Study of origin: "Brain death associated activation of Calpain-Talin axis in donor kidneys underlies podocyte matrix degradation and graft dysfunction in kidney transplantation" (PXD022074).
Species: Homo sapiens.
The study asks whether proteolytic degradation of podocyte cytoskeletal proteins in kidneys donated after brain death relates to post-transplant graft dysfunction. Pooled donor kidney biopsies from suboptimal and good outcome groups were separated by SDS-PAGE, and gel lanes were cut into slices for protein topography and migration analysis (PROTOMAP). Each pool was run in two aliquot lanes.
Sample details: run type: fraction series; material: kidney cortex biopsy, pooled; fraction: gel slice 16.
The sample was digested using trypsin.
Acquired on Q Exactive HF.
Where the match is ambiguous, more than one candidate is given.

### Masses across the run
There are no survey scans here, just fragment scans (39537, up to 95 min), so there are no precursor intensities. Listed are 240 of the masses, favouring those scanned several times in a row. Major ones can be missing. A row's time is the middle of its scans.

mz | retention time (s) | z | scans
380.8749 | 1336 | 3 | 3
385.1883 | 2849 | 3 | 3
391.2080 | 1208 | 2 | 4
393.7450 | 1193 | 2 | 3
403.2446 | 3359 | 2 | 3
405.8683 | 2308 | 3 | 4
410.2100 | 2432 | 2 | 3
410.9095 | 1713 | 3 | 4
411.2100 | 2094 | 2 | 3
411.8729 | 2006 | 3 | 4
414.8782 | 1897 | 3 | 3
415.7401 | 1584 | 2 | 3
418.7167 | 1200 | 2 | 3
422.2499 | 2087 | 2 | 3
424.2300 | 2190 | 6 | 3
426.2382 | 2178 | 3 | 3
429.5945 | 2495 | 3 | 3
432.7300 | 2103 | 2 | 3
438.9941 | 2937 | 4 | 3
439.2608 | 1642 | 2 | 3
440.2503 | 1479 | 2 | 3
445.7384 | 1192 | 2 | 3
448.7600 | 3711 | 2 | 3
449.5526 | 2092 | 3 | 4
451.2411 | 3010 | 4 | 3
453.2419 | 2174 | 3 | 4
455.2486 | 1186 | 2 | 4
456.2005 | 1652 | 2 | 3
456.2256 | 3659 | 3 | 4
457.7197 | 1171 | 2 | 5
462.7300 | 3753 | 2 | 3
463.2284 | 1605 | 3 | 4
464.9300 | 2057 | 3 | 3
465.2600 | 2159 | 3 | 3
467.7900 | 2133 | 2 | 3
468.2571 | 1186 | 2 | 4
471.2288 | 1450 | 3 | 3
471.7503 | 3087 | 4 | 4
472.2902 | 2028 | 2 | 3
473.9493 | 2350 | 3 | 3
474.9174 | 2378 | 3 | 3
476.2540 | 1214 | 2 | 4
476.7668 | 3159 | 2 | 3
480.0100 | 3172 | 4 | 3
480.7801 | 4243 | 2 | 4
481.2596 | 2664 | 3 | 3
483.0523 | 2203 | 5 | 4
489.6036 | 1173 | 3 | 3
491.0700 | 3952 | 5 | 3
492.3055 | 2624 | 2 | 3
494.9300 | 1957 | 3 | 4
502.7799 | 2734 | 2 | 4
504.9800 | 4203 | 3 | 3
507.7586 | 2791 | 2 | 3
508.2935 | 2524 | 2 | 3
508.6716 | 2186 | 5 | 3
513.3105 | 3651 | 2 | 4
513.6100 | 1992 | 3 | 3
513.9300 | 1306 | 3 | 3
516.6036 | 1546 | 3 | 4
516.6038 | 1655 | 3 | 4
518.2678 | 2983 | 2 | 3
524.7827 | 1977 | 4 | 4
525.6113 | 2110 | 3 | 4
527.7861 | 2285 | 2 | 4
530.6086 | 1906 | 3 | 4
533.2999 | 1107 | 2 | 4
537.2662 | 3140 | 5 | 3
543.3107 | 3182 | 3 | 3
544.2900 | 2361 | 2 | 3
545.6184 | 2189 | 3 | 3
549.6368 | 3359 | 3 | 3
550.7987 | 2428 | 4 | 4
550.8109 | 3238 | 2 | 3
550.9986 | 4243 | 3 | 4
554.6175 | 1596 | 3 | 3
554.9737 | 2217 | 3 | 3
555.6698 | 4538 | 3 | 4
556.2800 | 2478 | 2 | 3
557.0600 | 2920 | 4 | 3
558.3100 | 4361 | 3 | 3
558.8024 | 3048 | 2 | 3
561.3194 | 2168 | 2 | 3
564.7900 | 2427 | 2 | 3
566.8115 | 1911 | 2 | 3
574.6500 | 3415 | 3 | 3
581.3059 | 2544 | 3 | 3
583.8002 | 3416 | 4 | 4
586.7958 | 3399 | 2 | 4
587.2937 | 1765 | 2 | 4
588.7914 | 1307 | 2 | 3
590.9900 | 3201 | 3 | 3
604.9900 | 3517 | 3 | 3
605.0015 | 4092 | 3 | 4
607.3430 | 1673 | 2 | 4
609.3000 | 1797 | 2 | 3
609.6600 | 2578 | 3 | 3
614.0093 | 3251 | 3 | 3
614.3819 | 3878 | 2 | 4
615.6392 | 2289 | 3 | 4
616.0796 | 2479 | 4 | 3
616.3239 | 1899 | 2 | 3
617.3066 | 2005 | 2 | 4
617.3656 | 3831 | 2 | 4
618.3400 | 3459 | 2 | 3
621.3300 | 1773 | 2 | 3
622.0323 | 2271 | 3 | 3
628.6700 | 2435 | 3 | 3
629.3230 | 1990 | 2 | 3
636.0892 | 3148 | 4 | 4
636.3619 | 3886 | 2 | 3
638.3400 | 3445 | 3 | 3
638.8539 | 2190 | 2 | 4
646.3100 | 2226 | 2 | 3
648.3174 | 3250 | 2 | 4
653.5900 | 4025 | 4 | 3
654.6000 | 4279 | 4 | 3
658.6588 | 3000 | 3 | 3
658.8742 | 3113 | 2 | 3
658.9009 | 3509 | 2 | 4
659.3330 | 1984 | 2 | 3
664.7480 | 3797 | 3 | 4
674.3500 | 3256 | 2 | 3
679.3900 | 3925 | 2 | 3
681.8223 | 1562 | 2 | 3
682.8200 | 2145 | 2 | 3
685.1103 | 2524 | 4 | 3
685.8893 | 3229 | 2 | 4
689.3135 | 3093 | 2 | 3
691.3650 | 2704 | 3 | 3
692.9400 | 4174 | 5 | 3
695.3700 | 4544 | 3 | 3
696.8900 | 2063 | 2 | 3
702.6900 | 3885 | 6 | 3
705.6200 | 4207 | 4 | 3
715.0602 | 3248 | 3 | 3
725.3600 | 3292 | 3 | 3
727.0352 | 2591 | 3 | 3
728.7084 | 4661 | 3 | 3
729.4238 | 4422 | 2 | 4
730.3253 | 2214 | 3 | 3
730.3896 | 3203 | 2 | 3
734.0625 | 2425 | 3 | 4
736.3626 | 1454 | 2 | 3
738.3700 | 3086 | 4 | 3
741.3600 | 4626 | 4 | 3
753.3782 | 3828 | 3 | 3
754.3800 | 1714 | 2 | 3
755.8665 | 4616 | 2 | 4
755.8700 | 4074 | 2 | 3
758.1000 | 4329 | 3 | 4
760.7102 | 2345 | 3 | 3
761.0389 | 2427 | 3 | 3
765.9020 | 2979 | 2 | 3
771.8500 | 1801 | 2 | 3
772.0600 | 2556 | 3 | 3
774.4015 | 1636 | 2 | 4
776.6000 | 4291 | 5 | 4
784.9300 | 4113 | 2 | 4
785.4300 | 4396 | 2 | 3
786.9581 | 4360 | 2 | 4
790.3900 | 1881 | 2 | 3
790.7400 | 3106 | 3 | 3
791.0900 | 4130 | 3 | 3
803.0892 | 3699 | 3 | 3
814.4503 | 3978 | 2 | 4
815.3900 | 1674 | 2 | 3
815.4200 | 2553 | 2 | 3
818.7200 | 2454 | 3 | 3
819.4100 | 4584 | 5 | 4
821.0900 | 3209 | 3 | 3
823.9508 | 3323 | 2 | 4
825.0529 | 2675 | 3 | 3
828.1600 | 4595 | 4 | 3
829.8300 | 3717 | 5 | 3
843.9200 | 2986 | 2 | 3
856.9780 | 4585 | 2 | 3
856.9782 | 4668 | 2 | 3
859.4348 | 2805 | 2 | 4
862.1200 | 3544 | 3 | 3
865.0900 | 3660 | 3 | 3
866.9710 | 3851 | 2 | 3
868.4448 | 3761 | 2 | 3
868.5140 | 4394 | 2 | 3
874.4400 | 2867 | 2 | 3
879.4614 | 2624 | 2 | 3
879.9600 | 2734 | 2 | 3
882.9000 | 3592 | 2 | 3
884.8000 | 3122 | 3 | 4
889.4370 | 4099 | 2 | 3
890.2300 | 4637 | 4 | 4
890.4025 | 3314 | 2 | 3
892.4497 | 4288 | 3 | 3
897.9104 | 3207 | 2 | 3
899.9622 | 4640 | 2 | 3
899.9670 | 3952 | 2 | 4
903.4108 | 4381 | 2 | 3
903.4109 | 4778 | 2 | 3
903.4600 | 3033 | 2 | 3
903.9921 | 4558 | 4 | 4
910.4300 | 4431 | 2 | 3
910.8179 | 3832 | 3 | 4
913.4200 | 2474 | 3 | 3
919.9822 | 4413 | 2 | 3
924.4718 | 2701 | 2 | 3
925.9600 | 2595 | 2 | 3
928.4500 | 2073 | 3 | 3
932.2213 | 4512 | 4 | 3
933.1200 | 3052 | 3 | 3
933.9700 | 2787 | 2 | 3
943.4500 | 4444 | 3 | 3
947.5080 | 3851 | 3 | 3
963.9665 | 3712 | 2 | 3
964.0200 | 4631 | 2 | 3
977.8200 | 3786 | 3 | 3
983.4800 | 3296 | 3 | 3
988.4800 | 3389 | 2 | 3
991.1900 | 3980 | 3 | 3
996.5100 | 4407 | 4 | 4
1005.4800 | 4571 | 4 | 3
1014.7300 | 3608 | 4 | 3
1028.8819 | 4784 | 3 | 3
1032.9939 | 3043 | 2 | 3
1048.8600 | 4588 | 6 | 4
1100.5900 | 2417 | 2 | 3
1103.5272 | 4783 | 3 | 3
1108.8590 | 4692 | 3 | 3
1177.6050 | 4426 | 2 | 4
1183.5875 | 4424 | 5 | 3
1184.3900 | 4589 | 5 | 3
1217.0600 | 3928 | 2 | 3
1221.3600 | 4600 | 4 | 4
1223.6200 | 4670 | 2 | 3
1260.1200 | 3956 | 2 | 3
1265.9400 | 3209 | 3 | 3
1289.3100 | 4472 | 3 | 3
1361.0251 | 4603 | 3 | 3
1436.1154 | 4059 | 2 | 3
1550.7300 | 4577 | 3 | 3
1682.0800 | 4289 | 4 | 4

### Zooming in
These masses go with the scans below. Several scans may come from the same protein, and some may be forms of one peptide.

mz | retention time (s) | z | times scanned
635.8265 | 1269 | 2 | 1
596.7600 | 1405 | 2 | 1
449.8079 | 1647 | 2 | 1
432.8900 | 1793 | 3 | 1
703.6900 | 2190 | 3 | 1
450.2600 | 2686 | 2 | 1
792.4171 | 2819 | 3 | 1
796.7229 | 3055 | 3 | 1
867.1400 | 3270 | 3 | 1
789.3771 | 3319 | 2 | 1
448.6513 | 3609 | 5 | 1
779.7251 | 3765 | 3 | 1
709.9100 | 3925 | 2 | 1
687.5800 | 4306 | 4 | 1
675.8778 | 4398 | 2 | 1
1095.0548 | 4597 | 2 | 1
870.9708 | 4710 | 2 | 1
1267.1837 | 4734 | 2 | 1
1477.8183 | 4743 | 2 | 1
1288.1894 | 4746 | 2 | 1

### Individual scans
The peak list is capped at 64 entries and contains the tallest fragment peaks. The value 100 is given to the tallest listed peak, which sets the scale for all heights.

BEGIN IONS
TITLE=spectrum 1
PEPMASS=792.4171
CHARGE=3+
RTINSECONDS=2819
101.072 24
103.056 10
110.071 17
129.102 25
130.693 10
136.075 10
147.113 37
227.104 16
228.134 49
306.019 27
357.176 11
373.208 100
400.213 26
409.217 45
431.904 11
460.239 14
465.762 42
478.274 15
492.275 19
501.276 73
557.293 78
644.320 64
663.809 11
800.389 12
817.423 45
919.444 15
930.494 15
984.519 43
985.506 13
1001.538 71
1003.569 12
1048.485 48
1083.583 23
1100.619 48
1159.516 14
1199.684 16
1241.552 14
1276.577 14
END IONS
Suggested sequence: QVIHPNQIAVVQEQFSPSPEK (99%)
Peak labels: 373.21 -> y3 | 557.29 -> y5 | 501.28 -> b9^2 | 1001.54 -> b9 | 644.32 -> y6 | 228.13 -> b2 | 1048.49 -> y9 | 1100.62 -> b10 | 817.42 -> b7 | 409.22 -> b7^2 | 984.52 -> b9-NH3 | 465.76 -> b8^2 | 147.11 -> y1 | 400.21 -> b7-H2O^2 | 129.10 -> y1-H2O | 101.07 -> a1 | 1083.58 -> b10-NH3 | 492.28 -> b9-H2O^2 | 110.07 -> imm H | 227.10 -> internal-PE | 1199.68 -> b11 | 919.44 -> y8 | 478.27 -> b4 | 460.24 -> y4 | 1159.52 -> y10-NH3 | 800.39 -> b7-NH3 | 357.18 -> internal-VQE

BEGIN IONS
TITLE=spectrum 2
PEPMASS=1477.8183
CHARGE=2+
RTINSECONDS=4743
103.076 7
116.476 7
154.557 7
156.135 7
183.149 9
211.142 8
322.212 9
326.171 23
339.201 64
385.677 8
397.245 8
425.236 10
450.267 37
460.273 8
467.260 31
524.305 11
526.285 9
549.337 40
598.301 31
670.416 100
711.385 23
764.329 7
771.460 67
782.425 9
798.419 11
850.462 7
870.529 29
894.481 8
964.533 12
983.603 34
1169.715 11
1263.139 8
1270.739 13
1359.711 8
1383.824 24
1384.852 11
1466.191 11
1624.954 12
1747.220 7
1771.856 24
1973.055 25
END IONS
Suggested sequence: VTPLQQMLASC(cam)TGAILTSVIVTPLDVVK (90%)
Peak labels: 670.42 -> y6 | 771.46 -> y7 | 339.20 -> internal-PLQ | 983.60 -> y9 | 598.30 -> internal-PLQQM | 467.26 -> internal-PLQQ | 870.53 -> y8 | 1383.82 -> y13 | 326.17 -> internal-PLD | 711.39 -> internal-PLQQML | 1270.74 -> y12 | 964.53 -> b9-H2O | 524.31 -> internal-PLDVV | 798.42 -> b7 | 1169.72 -> y11 | 425.24 -> internal-PLDV | 894.48 -> b8-NH3 | 460.27 -> y4

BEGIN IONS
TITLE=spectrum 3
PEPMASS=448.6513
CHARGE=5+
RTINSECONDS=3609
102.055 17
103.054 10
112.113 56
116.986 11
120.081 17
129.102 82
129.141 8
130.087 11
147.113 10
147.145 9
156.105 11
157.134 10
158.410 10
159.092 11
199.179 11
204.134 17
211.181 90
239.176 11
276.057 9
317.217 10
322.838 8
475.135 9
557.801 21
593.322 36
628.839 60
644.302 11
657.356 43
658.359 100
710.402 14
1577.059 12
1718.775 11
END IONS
Suggested sequence: IKWAEELIAAFKEHQQLGK (90%)
Peak labels: 129.10 -> y1-H2O | 628.84 -> y11^2 | 593.32 -> y10^2 | 557.80 -> y9^2 | 204.13 -> y2 | 102.06 -> imm E | 120.08 -> imm F | 710.40 -> y6 | 159.09 -> imm W | 130.09 -> y1-NH3 | 317.22 -> y3 | 147.11 -> y1

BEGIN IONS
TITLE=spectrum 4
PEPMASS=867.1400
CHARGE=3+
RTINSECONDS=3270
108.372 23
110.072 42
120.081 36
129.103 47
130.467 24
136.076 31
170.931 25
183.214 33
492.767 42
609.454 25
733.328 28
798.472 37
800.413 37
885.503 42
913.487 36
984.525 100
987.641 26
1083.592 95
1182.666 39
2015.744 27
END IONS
Suggested sequence: (pyro)-QVIHPNQIAVVQEQFSPSPEKIK (90%)
Peak labels: 984.53 -> b9 | 1083.59 -> b10 | 129.10 -> y1-H2O | 492.77 -> b9^2 | 110.07 -> imm H | 885.50 -> y8 | 1182.67 -> b11 | 798.47 -> y7 | 120.08 -> imm F | 913.49 -> b8

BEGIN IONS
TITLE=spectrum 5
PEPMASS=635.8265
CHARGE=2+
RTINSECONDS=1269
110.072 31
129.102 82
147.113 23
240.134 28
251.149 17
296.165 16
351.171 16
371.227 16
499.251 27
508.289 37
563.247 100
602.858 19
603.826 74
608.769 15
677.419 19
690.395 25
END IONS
Suggested sequence: KEIHTVPDM(ox)GK (99%)
Peak labels: 563.25 -> y5 | 129.10 -> y1-H2O | 603.83 -> p-CH4SO^2 | 508.29 -> b4 | 110.07 -> imm H | 240.13 -> b2-H2O | 499.25 -> y5-CH4SO | 690.40 -> b6-H2O | 147.11 -> y1 | 251.15 -> internal-IH | 371.23 -> b3 | 296.17 -> b5-H2O^2 | 351.17 -> y3

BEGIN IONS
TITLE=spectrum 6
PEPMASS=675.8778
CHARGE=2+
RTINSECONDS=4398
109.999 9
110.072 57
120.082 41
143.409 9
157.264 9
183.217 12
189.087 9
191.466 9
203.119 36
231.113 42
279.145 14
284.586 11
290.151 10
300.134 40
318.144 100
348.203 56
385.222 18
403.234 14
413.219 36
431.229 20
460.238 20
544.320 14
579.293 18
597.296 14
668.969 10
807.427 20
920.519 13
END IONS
Suggested sequence: (+26)-FGSLLPIHPVTSG (90%)
Peak labels: 318.14 -> b3 | 110.07 -> imm H | 348.20 -> internal-PIH | 231.11 -> b2 | 120.08 -> imm F | 300.13 -> b3-H2O | 203.12 -> a2 | 413.22 -> b4-H2O | 431.23 -> b4 | 807.43 -> y8 | 460.24 -> y5 | 579.29 -> y6-H2O | 403.23 -> a4 | 597.30 -> y6 | 544.32 -> b5 | 920.52 -> y9 | 290.15 -> a3 | 189.09 -> internal-TS

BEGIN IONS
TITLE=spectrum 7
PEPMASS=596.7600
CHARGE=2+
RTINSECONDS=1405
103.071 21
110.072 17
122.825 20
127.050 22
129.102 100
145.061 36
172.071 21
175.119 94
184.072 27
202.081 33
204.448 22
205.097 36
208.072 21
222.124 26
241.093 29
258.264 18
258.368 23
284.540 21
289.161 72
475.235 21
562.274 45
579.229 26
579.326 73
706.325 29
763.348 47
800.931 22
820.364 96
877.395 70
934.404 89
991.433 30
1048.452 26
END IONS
Suggested sequence: SGGGGGGGGSSWGGR (99%)
Peak labels: 820.36 -> y9 | 175.12 -> y1 | 934.40 -> y11 | 289.16 -> y3 | 877.40 -> y10 | 763.35 -> y8 | 562.27 -> y5 | 145.06 -> b2 | 202.08 -> b3 | 991.43 -> y12 | 706.33 -> y7 | 241.09 -> b4-H2O | 184.07 -> b3-H2O | 1048.45 -> y13 | 127.05 -> b2-H2O | 172.07 -> internal-GGG | 475.24 -> y4

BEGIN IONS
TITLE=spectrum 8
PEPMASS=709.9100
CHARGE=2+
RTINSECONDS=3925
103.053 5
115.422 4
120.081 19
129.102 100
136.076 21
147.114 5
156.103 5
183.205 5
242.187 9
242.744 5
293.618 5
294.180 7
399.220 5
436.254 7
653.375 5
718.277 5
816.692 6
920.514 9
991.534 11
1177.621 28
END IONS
Suggested sequence: IKWAEELIAAFK (90%)
Peak labels: 129.10 -> y1-H2O | 1177.62 -> y10 | 120.08 -> imm F | 991.53 -> y9 | 242.19 -> b2 | 920.51 -> y8 | 436.25 -> y4 | 294.18 -> y2 | 653.38 -> y11^2 | 147.11 -> y1

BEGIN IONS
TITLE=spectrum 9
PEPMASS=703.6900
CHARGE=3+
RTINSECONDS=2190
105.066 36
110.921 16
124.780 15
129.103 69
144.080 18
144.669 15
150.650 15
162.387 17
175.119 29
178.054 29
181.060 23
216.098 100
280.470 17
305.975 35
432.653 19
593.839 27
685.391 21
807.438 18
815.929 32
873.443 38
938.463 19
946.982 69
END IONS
Suggested sequence: SQFDSLEDHQKETFLKR via the M+1 peak (90%)
Peak labels: 216.10 -> b2 | 946.98 -> y15^2 | 873.44 -> y14^2 | 815.93 -> y13^2 | 175.12 -> y1 | 593.84 -> y9^2 | 938.46 -> y15-NH3^2

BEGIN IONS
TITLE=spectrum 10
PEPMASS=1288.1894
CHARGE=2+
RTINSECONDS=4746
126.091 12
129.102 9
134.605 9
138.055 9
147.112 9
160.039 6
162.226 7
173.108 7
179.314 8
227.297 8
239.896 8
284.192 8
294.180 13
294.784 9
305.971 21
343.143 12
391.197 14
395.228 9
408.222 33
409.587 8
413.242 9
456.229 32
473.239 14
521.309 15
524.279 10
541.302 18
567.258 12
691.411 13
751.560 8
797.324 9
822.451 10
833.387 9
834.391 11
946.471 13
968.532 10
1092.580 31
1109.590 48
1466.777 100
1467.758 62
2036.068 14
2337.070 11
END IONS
Suggested sequence: no reliable match

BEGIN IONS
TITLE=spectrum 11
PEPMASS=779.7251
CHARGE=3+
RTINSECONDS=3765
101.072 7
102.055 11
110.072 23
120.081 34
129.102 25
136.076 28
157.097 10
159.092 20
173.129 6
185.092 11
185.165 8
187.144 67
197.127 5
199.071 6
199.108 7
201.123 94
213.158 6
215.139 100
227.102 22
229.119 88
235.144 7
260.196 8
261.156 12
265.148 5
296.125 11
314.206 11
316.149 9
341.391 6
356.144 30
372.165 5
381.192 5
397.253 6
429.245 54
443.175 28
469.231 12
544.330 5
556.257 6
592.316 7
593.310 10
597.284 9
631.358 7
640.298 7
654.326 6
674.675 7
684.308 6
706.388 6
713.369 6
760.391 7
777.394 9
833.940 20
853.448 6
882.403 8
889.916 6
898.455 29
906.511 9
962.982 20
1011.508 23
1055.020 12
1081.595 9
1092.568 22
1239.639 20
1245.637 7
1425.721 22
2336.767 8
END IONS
Suggested sequence: VESPEEIQWFADKFSFHLK (99%)
Peak labels: 201.12 -> a2 | 229.12 -> b2 | 120.08 -> imm F | 356.14 -> internal-PEE | 898.46 -> y14^2 | 443.18 -> internal-ESPE | 129.10 -> y1-H2O | 1011.51 -> y16^2 | 110.07 -> imm H | 1425.72 -> y11 | 227.10 -> internal-PE | 1092.57 -> y9 | 833.94 -> y13^2 | 962.98 -> y15^2 | 1239.64 -> y10 | 159.09 -> imm W | 1055.02 -> y17^2 | 102.06 -> imm E | 185.09 -> internal-SP | 157.10 -> internal-SP-CO | 316.15 -> b3 | 906.51 -> y7 | 777.39 -> y12^2 | 597.28 -> internal-PEEIQ | 260.20 -> y2 | 674.68 -> y16^3 | 631.36 -> y5 | 199.11 -> internal-PE-CO | 101.07 -> imm Q | 397.25 -> y3 | 713.37 -> y11^2 | 372.17 -> internal-SFH | 544.33 -> y4

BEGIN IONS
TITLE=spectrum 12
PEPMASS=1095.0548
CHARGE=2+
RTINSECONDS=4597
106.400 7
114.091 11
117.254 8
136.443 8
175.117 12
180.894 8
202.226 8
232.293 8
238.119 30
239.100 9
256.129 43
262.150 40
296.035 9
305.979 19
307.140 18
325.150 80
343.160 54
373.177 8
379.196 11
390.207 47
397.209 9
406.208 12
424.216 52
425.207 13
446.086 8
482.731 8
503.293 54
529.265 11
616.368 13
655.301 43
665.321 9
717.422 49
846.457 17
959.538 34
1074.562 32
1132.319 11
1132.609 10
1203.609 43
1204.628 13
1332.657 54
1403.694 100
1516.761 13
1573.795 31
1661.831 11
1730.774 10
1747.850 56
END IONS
Suggested sequence: (ac)-VNSVSSGLAEEDLETLLQSR (85%)
Peak labels: 1403.69 -> y12 | 325.15 -> b3-H2O | 1747.85 -> y16 | 343.16 -> b3 | 503.29 -> y4 | 1332.66 -> y11 | 424.22 -> b4-H2O | 717.42 -> y6 | 390.21 -> y3 | 256.13 -> b2 | 655.30 -> b7-H2O | 1203.61 -> y10 | 262.15 -> y2 | 959.54 -> y8 | 1074.56 -> y9 | 1573.80 -> y14 | 238.12 -> b2-H2O | 846.46 -> y7 | 616.37 -> y5 | 1516.76 -> y13 | 425.21 -> b4-NH3 | 175.12 -> y1 | 114.09 -> a1 | 529.27 -> b5 | 239.10 -> b2-NH3 | 373.18 -> y3-NH3

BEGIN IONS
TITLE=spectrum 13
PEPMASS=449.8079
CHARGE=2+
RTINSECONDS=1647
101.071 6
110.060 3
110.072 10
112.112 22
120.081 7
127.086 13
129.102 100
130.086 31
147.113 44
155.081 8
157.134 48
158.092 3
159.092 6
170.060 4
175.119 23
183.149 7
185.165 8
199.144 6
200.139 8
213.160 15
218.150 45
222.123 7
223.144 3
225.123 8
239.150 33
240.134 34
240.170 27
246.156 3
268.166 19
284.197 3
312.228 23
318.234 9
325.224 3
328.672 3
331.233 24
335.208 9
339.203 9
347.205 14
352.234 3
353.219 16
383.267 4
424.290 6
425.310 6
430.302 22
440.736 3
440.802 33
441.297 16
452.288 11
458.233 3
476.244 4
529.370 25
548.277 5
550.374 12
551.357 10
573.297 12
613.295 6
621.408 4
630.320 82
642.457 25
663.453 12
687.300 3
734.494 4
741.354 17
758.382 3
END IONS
Suggested sequence: QKIVVIAK (99%)
Peak labels: 129.10 -> y1-H2O | 218.15 -> y2 | 147.11 -> y1 | 240.13 -> b2-NH3 | 440.80 -> p-H2O^2 | 239.15 -> b2-H2O | 130.09 -> y1-NH3 | 642.46 -> y6 | 529.37 -> y5 | 331.23 -> y3 | 312.23 -> internal-IVV | 430.30 -> y4 | 353.22 -> b3-NH3 | 441.30 -> p-NH3^2 | 213.16 -> internal-IV | 550.37 -> b5-H2O | 663.45 -> b6-H2O | 452.29 -> b4-NH3 | 551.36 -> b5-NH3 | 200.14 -> y2-H2O | 185.17 -> internal-IV-CO | 101.07 -> a1 | 199.14 -> internal-VV | 425.31 -> internal-IVVI | 734.49 -> b7-H2O | 383.27 -> internal-VVIA | 284.20 -> internal-VIA | 352.23 -> b3-H2O

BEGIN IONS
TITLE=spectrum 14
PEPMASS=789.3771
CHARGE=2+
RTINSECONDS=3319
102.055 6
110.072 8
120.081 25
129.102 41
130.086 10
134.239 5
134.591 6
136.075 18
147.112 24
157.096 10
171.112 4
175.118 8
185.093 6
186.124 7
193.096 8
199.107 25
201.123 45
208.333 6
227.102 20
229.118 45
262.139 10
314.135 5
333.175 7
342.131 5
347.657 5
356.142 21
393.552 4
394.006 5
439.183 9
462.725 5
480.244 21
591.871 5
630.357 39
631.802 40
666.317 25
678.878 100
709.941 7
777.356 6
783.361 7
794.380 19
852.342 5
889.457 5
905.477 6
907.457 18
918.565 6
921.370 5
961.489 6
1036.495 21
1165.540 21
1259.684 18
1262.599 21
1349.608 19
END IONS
Compared with scan 11, this peptide measures about 759.41 Da lighter. The peaks in common include scan 11's b2. Shifted by that mass, divided by the ion's charge: scan 11's y11 to 666.32 (y5 here), y16^2 to 631.80 (y10^2 here).
Suggested sequence: VESPEEIQWFADK (99%)
Peak labels: 229.12 -> b2 | 201.12 -> a2 | 129.10 -> y1-H2O | 631.80 -> y10^2 | 199.11 -> internal-PE-CO | 666.32 -> y5 | 120.08 -> imm F | 147.11 -> y1 | 480.24 -> y4 | 1036.50 -> y8 | 1165.54 -> y9 | 356.14 -> internal-PEE | 1262.60 -> y10 | 227.10 -> internal-PE | 794.38 -> y6 | 1349.61 -> y11 | 907.46 -> y7 | 262.14 -> y2 | 157.10 -> internal-SP-CO | 130.09 -> y1-NH3 | 333.18 -> y3 | 783.36 -> internal-PEEIQW | 777.36 -> y6-NH3 | 185.09 -> internal-SP | 102.06 -> imm E | 889.46 -> y7-H2O | 314.14 -> internal-ESP

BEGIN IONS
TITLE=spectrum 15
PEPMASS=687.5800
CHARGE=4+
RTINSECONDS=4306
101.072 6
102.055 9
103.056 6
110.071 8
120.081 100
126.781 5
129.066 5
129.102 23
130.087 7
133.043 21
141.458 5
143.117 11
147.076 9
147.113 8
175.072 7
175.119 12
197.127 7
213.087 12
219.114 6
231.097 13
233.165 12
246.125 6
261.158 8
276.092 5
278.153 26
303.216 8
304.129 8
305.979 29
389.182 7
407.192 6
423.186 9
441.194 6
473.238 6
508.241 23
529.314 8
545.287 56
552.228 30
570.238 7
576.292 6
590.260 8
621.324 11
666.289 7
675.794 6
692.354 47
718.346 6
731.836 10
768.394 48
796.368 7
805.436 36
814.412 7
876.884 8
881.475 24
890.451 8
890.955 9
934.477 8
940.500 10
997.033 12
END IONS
Suggested sequence: AVNEN(deam)HKDYMFLEC(cam)ILFITEMK via the M+1 peak (30%) or AVN(deam)ENHKDYMFLEC(cam)ILFITEMK via the M+1 peak (30%) or AVNENHKDYMFLEC(cam)ILFITEMK via the M+2 peak (30%)
Peak labels (top candidate): 120.08 -> imm F | 768.39 -> y6 | 278.15 -> y2 | 881.48 -> y7 | 129.10 -> y1-H2O | 508.24 -> y4 | 133.04 -> imm C(cam) | 621.32 -> y5 | 143.12 -> a2 | 102.06 -> imm E | 110.07 -> imm H | 147.11 -> y1 | 876.88 -> b14^2 | 130.09 -> y1-NH3 | 389.18 -> y3-H2O | 666.29 -> b6 | 407.19 -> y3 | 675.79 -> b11^2

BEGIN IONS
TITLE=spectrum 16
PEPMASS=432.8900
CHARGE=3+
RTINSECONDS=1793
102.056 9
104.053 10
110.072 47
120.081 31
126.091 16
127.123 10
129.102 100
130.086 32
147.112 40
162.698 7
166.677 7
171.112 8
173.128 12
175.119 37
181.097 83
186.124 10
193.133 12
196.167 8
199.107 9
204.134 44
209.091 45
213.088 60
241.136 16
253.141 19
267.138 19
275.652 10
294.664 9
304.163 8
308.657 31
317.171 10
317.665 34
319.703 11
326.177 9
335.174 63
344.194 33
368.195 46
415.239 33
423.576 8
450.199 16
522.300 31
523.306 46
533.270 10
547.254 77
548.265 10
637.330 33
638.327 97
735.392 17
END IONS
Suggested sequence: (ac)-KEIHTVPDMGK (85%)
Peak labels: 129.10 -> y1-H2O | 547.25 -> y5 | 335.17 -> y3 | 110.07 -> imm H | 204.13 -> y2 | 147.11 -> y1 | 317.67 -> b5-NH3^2 | 130.09 -> y1-NH3 | 267.14 -> b4-NH3^2 | 450.20 -> y4 | 186.12 -> y2-H2O | 533.27 -> b4-NH3 | 275.65 -> b4^2 | 317.17 -> b5-H2O^2 | 104.05 -> imm M | 326.18 -> b5^2 | 102.06 -> imm E | 171.11 -> b1

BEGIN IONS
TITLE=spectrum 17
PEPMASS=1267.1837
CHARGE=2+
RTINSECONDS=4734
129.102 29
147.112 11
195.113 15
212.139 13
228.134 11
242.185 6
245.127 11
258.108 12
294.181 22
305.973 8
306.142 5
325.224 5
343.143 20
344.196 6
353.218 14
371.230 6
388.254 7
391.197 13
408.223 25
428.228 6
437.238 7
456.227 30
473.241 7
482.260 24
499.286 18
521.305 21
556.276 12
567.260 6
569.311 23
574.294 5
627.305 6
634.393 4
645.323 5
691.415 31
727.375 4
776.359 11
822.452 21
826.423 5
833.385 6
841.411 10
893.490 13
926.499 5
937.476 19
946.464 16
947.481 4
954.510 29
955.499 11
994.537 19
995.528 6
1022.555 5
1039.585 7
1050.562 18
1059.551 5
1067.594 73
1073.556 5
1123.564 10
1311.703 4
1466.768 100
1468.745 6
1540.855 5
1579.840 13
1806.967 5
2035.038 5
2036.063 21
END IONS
Suggested sequence: KLEQPMNLIPFVETAMGLLNFK (99%)
Peak labels: 1466.77 -> y13 | 1067.59 -> b9 | 691.42 -> y6 | 456.23 -> internal-PMNL | 954.51 -> b8 | 129.10 -> y1-H2O | 408.22 -> y3 | 482.26 -> b4-NH3 | 569.31 -> internal-PMNLI | 294.18 -> y2 | 521.31 -> y4 | 822.45 -> y7 | 343.14 -> internal-PMN | 994.54 -> y9 | 937.48 -> b8-NH3 | 499.29 -> b4 | 1050.56 -> b9-NH3 | 353.22 -> b3-H2O | 1579.84 -> y14 | 893.49 -> y8 | 391.20 -> y3-NH3 | 258.11 -> internal-EQ | 147.11 -> y1 | 228.13 -> internal-NL | 245.13 -> internal-PF | 841.41 -> b7 | 1123.56 -> y10 | 473.24 -> internal-PFVE | 242.19 -> b2 | 371.23 -> b3 | 344.20 -> internal-PFV | 1073.56 -> y19-NH3^2 | 645.32 -> internal-PFVETA | 2035.04 -> y18 | 1806.97 -> y16 | 634.39 -> y5 | 1311.70 -> b11 | 727.38 -> b6

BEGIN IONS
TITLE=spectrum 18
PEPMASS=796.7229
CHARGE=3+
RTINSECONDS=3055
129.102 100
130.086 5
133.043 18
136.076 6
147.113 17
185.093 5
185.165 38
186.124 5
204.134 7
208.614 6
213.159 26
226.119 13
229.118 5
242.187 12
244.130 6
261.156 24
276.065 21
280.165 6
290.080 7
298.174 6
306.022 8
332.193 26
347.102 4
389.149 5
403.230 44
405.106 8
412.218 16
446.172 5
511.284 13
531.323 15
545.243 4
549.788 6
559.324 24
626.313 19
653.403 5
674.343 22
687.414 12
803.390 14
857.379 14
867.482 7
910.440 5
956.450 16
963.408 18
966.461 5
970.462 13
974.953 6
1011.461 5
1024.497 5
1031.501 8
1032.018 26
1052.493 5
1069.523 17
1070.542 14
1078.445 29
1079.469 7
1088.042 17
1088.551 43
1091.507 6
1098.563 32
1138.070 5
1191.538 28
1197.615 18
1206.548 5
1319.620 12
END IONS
Suggested sequence: KIPSLNVDC(cam)AVLDC(cam)EDGVAANK (99%)
Peak labels: 129.10 -> y1-H2O | 403.23 -> y4 | 1098.56 -> b10 | 1078.45 -> y10 | 1191.54 -> y11 | 332.19 -> y3 | 559.32 -> y6 | 261.16 -> y2 | 674.34 -> y7 | 626.31 -> internal-PSLNVD | 1197.62 -> b11 | 133.04 -> imm C(cam) | 963.41 -> y9 | 147.11 -> y1 | 412.22 -> internal-PSLN | 803.39 -> y8 | 242.19 -> b2 | 405.11 -> internal-DC(cam)E | 867.48 -> b8 | 280.17 -> y6^2 | 298.17 -> internal-IPS | 244.13 -> y2-NH3 | 549.79 -> b10^2 | 130.09 -> y1-NH3 | 446.17 -> internal-VDC(cam)A | 389.15 -> internal-LDC(cam) | 653.40 -> b6 | 347.10 -> internal-DC(cam)A

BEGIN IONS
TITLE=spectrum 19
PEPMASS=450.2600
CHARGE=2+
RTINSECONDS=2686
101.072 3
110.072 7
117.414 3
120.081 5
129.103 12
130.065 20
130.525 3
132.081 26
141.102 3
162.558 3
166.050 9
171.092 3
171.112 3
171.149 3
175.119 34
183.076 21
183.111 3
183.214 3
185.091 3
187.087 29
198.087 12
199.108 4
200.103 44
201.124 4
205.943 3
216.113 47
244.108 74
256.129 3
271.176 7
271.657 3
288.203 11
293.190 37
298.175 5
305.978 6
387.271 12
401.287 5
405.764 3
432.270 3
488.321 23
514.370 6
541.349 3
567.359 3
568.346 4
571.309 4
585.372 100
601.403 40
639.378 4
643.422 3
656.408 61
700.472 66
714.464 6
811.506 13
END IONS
Suggested sequence: GWAPTVLR (99%)
Peak labels: 585.37 -> y5 | 244.11 -> b2 | 656.41 -> y6 | 216.11 -> a2 | 293.19 -> y5^2 | 175.12 -> y1 | 488.32 -> y4 | 387.27 -> y3 | 288.20 -> y2 | 271.18 -> y2-NH3 | 298.18 -> internal-PTV | 639.38 -> y6-NH3 | 568.35 -> y5-NH3 | 199.11 -> internal-PT | 201.12 -> internal-TV | 567.36 -> y5-H2O | 183.11 -> internal-TV-H2O | 171.11 -> internal-PT-CO
Probable second peptide in the scan: AQVSLLIR, charge 2, m/z 450.29; its peaks: 200.10 -> b2 | 401.29 -> y3 | 514.37 -> y4 | 601.40 -> y5 | 700.47 -> y6

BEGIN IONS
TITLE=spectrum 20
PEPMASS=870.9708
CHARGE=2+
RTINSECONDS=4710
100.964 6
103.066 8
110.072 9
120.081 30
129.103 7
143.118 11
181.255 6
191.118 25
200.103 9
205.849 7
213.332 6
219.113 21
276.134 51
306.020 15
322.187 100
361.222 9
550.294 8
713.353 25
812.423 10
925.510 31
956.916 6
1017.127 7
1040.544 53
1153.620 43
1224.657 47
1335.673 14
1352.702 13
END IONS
Suggested sequence: AFGLQAIDLVYIDFR (99%)
Peak labels: 322.19 -> y2 | 1040.54 -> y8 | 276.13 -> b3 | 1224.66 -> y10 | 1153.62 -> y9 | 925.51 -> y7 | 120.08 -> imm F | 191.12 -> a2 | 713.35 -> y5 | 219.11 -> b2 | 1335.67 -> y11-NH3 | 1352.70 -> y11 | 812.42 -> y6 | 200.10 -> internal-QA | 550.29 -> y4

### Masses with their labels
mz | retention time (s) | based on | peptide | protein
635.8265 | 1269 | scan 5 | KEIHTVPDM(ox)GK | PTPA
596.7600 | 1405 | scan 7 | SGGGGGGGGSSWGGR | HNRNPA0
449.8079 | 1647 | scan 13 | QKIVVIAK | CLYBL
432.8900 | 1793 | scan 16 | (ac)-KEIHTVPDMGK | PTPA
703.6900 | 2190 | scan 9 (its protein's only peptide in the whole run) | SQFDSLEDHQKETFLKR via the M+1 peak | DNAJC25 (rests on one peptide)
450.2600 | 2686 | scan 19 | GWAPTVLR | SLC25A40
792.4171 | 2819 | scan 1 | QVIHPNQIAVVQEQFSPSPEK | CLYBL
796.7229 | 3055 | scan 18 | KIPSLNVDC(cam)AVLDC(cam)EDGVAANK | CLYBL
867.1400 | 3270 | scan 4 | (pyro)-QVIHPNQIAVVQEQFSPSPEKIK | CLYBL
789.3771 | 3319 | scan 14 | VESPEEIQWFADK | CLYBL
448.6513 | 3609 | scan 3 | IKWAEELIAAFKEHQQLGK | CLYBL
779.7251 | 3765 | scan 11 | VESPEEIQWFADKFSFHLK | CLYBL
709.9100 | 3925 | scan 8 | IKWAEELIAAFK | CLYBL
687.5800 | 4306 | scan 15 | AVNEN(deam)HKDYMFLEC(cam)ILFITEMK via the M+1 peak (uncertain) | PTPA
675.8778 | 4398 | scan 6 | (+26)-FGSLLPIHPVTSG | PTPA
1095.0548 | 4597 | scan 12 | (ac)-VNSVSSGLAEEDLETLLQSR | CLYBL
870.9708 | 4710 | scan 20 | AFGLQAIDLVYIDFR | CLYBL
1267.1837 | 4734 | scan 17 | KLEQPMNLIPFVETAMGLLNFK | CLYBL
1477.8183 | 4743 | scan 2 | VTPLQQMLASC(cam)TGAILTSVIVTPLDVVK | SLC25A40
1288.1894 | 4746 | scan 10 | unknown | -

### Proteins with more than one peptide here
- Scans 1, 3, 4, 8, 11, 12, 13, 14, 17, 18 and 20: 11 peptides of Citramalyl-CoA lyase, mitochondrial (CLYBL, Q8N0X4). These scans cover residues 61-82, 108-127, 138-156, 159-180, 227-249 and 270-309 of its 340 residues.
- Scans 2 and 19: 2 peptides of Mitochondrial glutathione transporter SLC25A40 (SLC25A40, Q8TBP6). These scans cover residues 13-40 and 198-205 of its 338 residues.
- Scans 5, 6, 15 and 16: 3 peptides of Serine/threonine-protein phosphatase 2A activator (PTPA, Q15257). These scans cover residues 28-38, 278-299 and 346-358 of its 358 residues.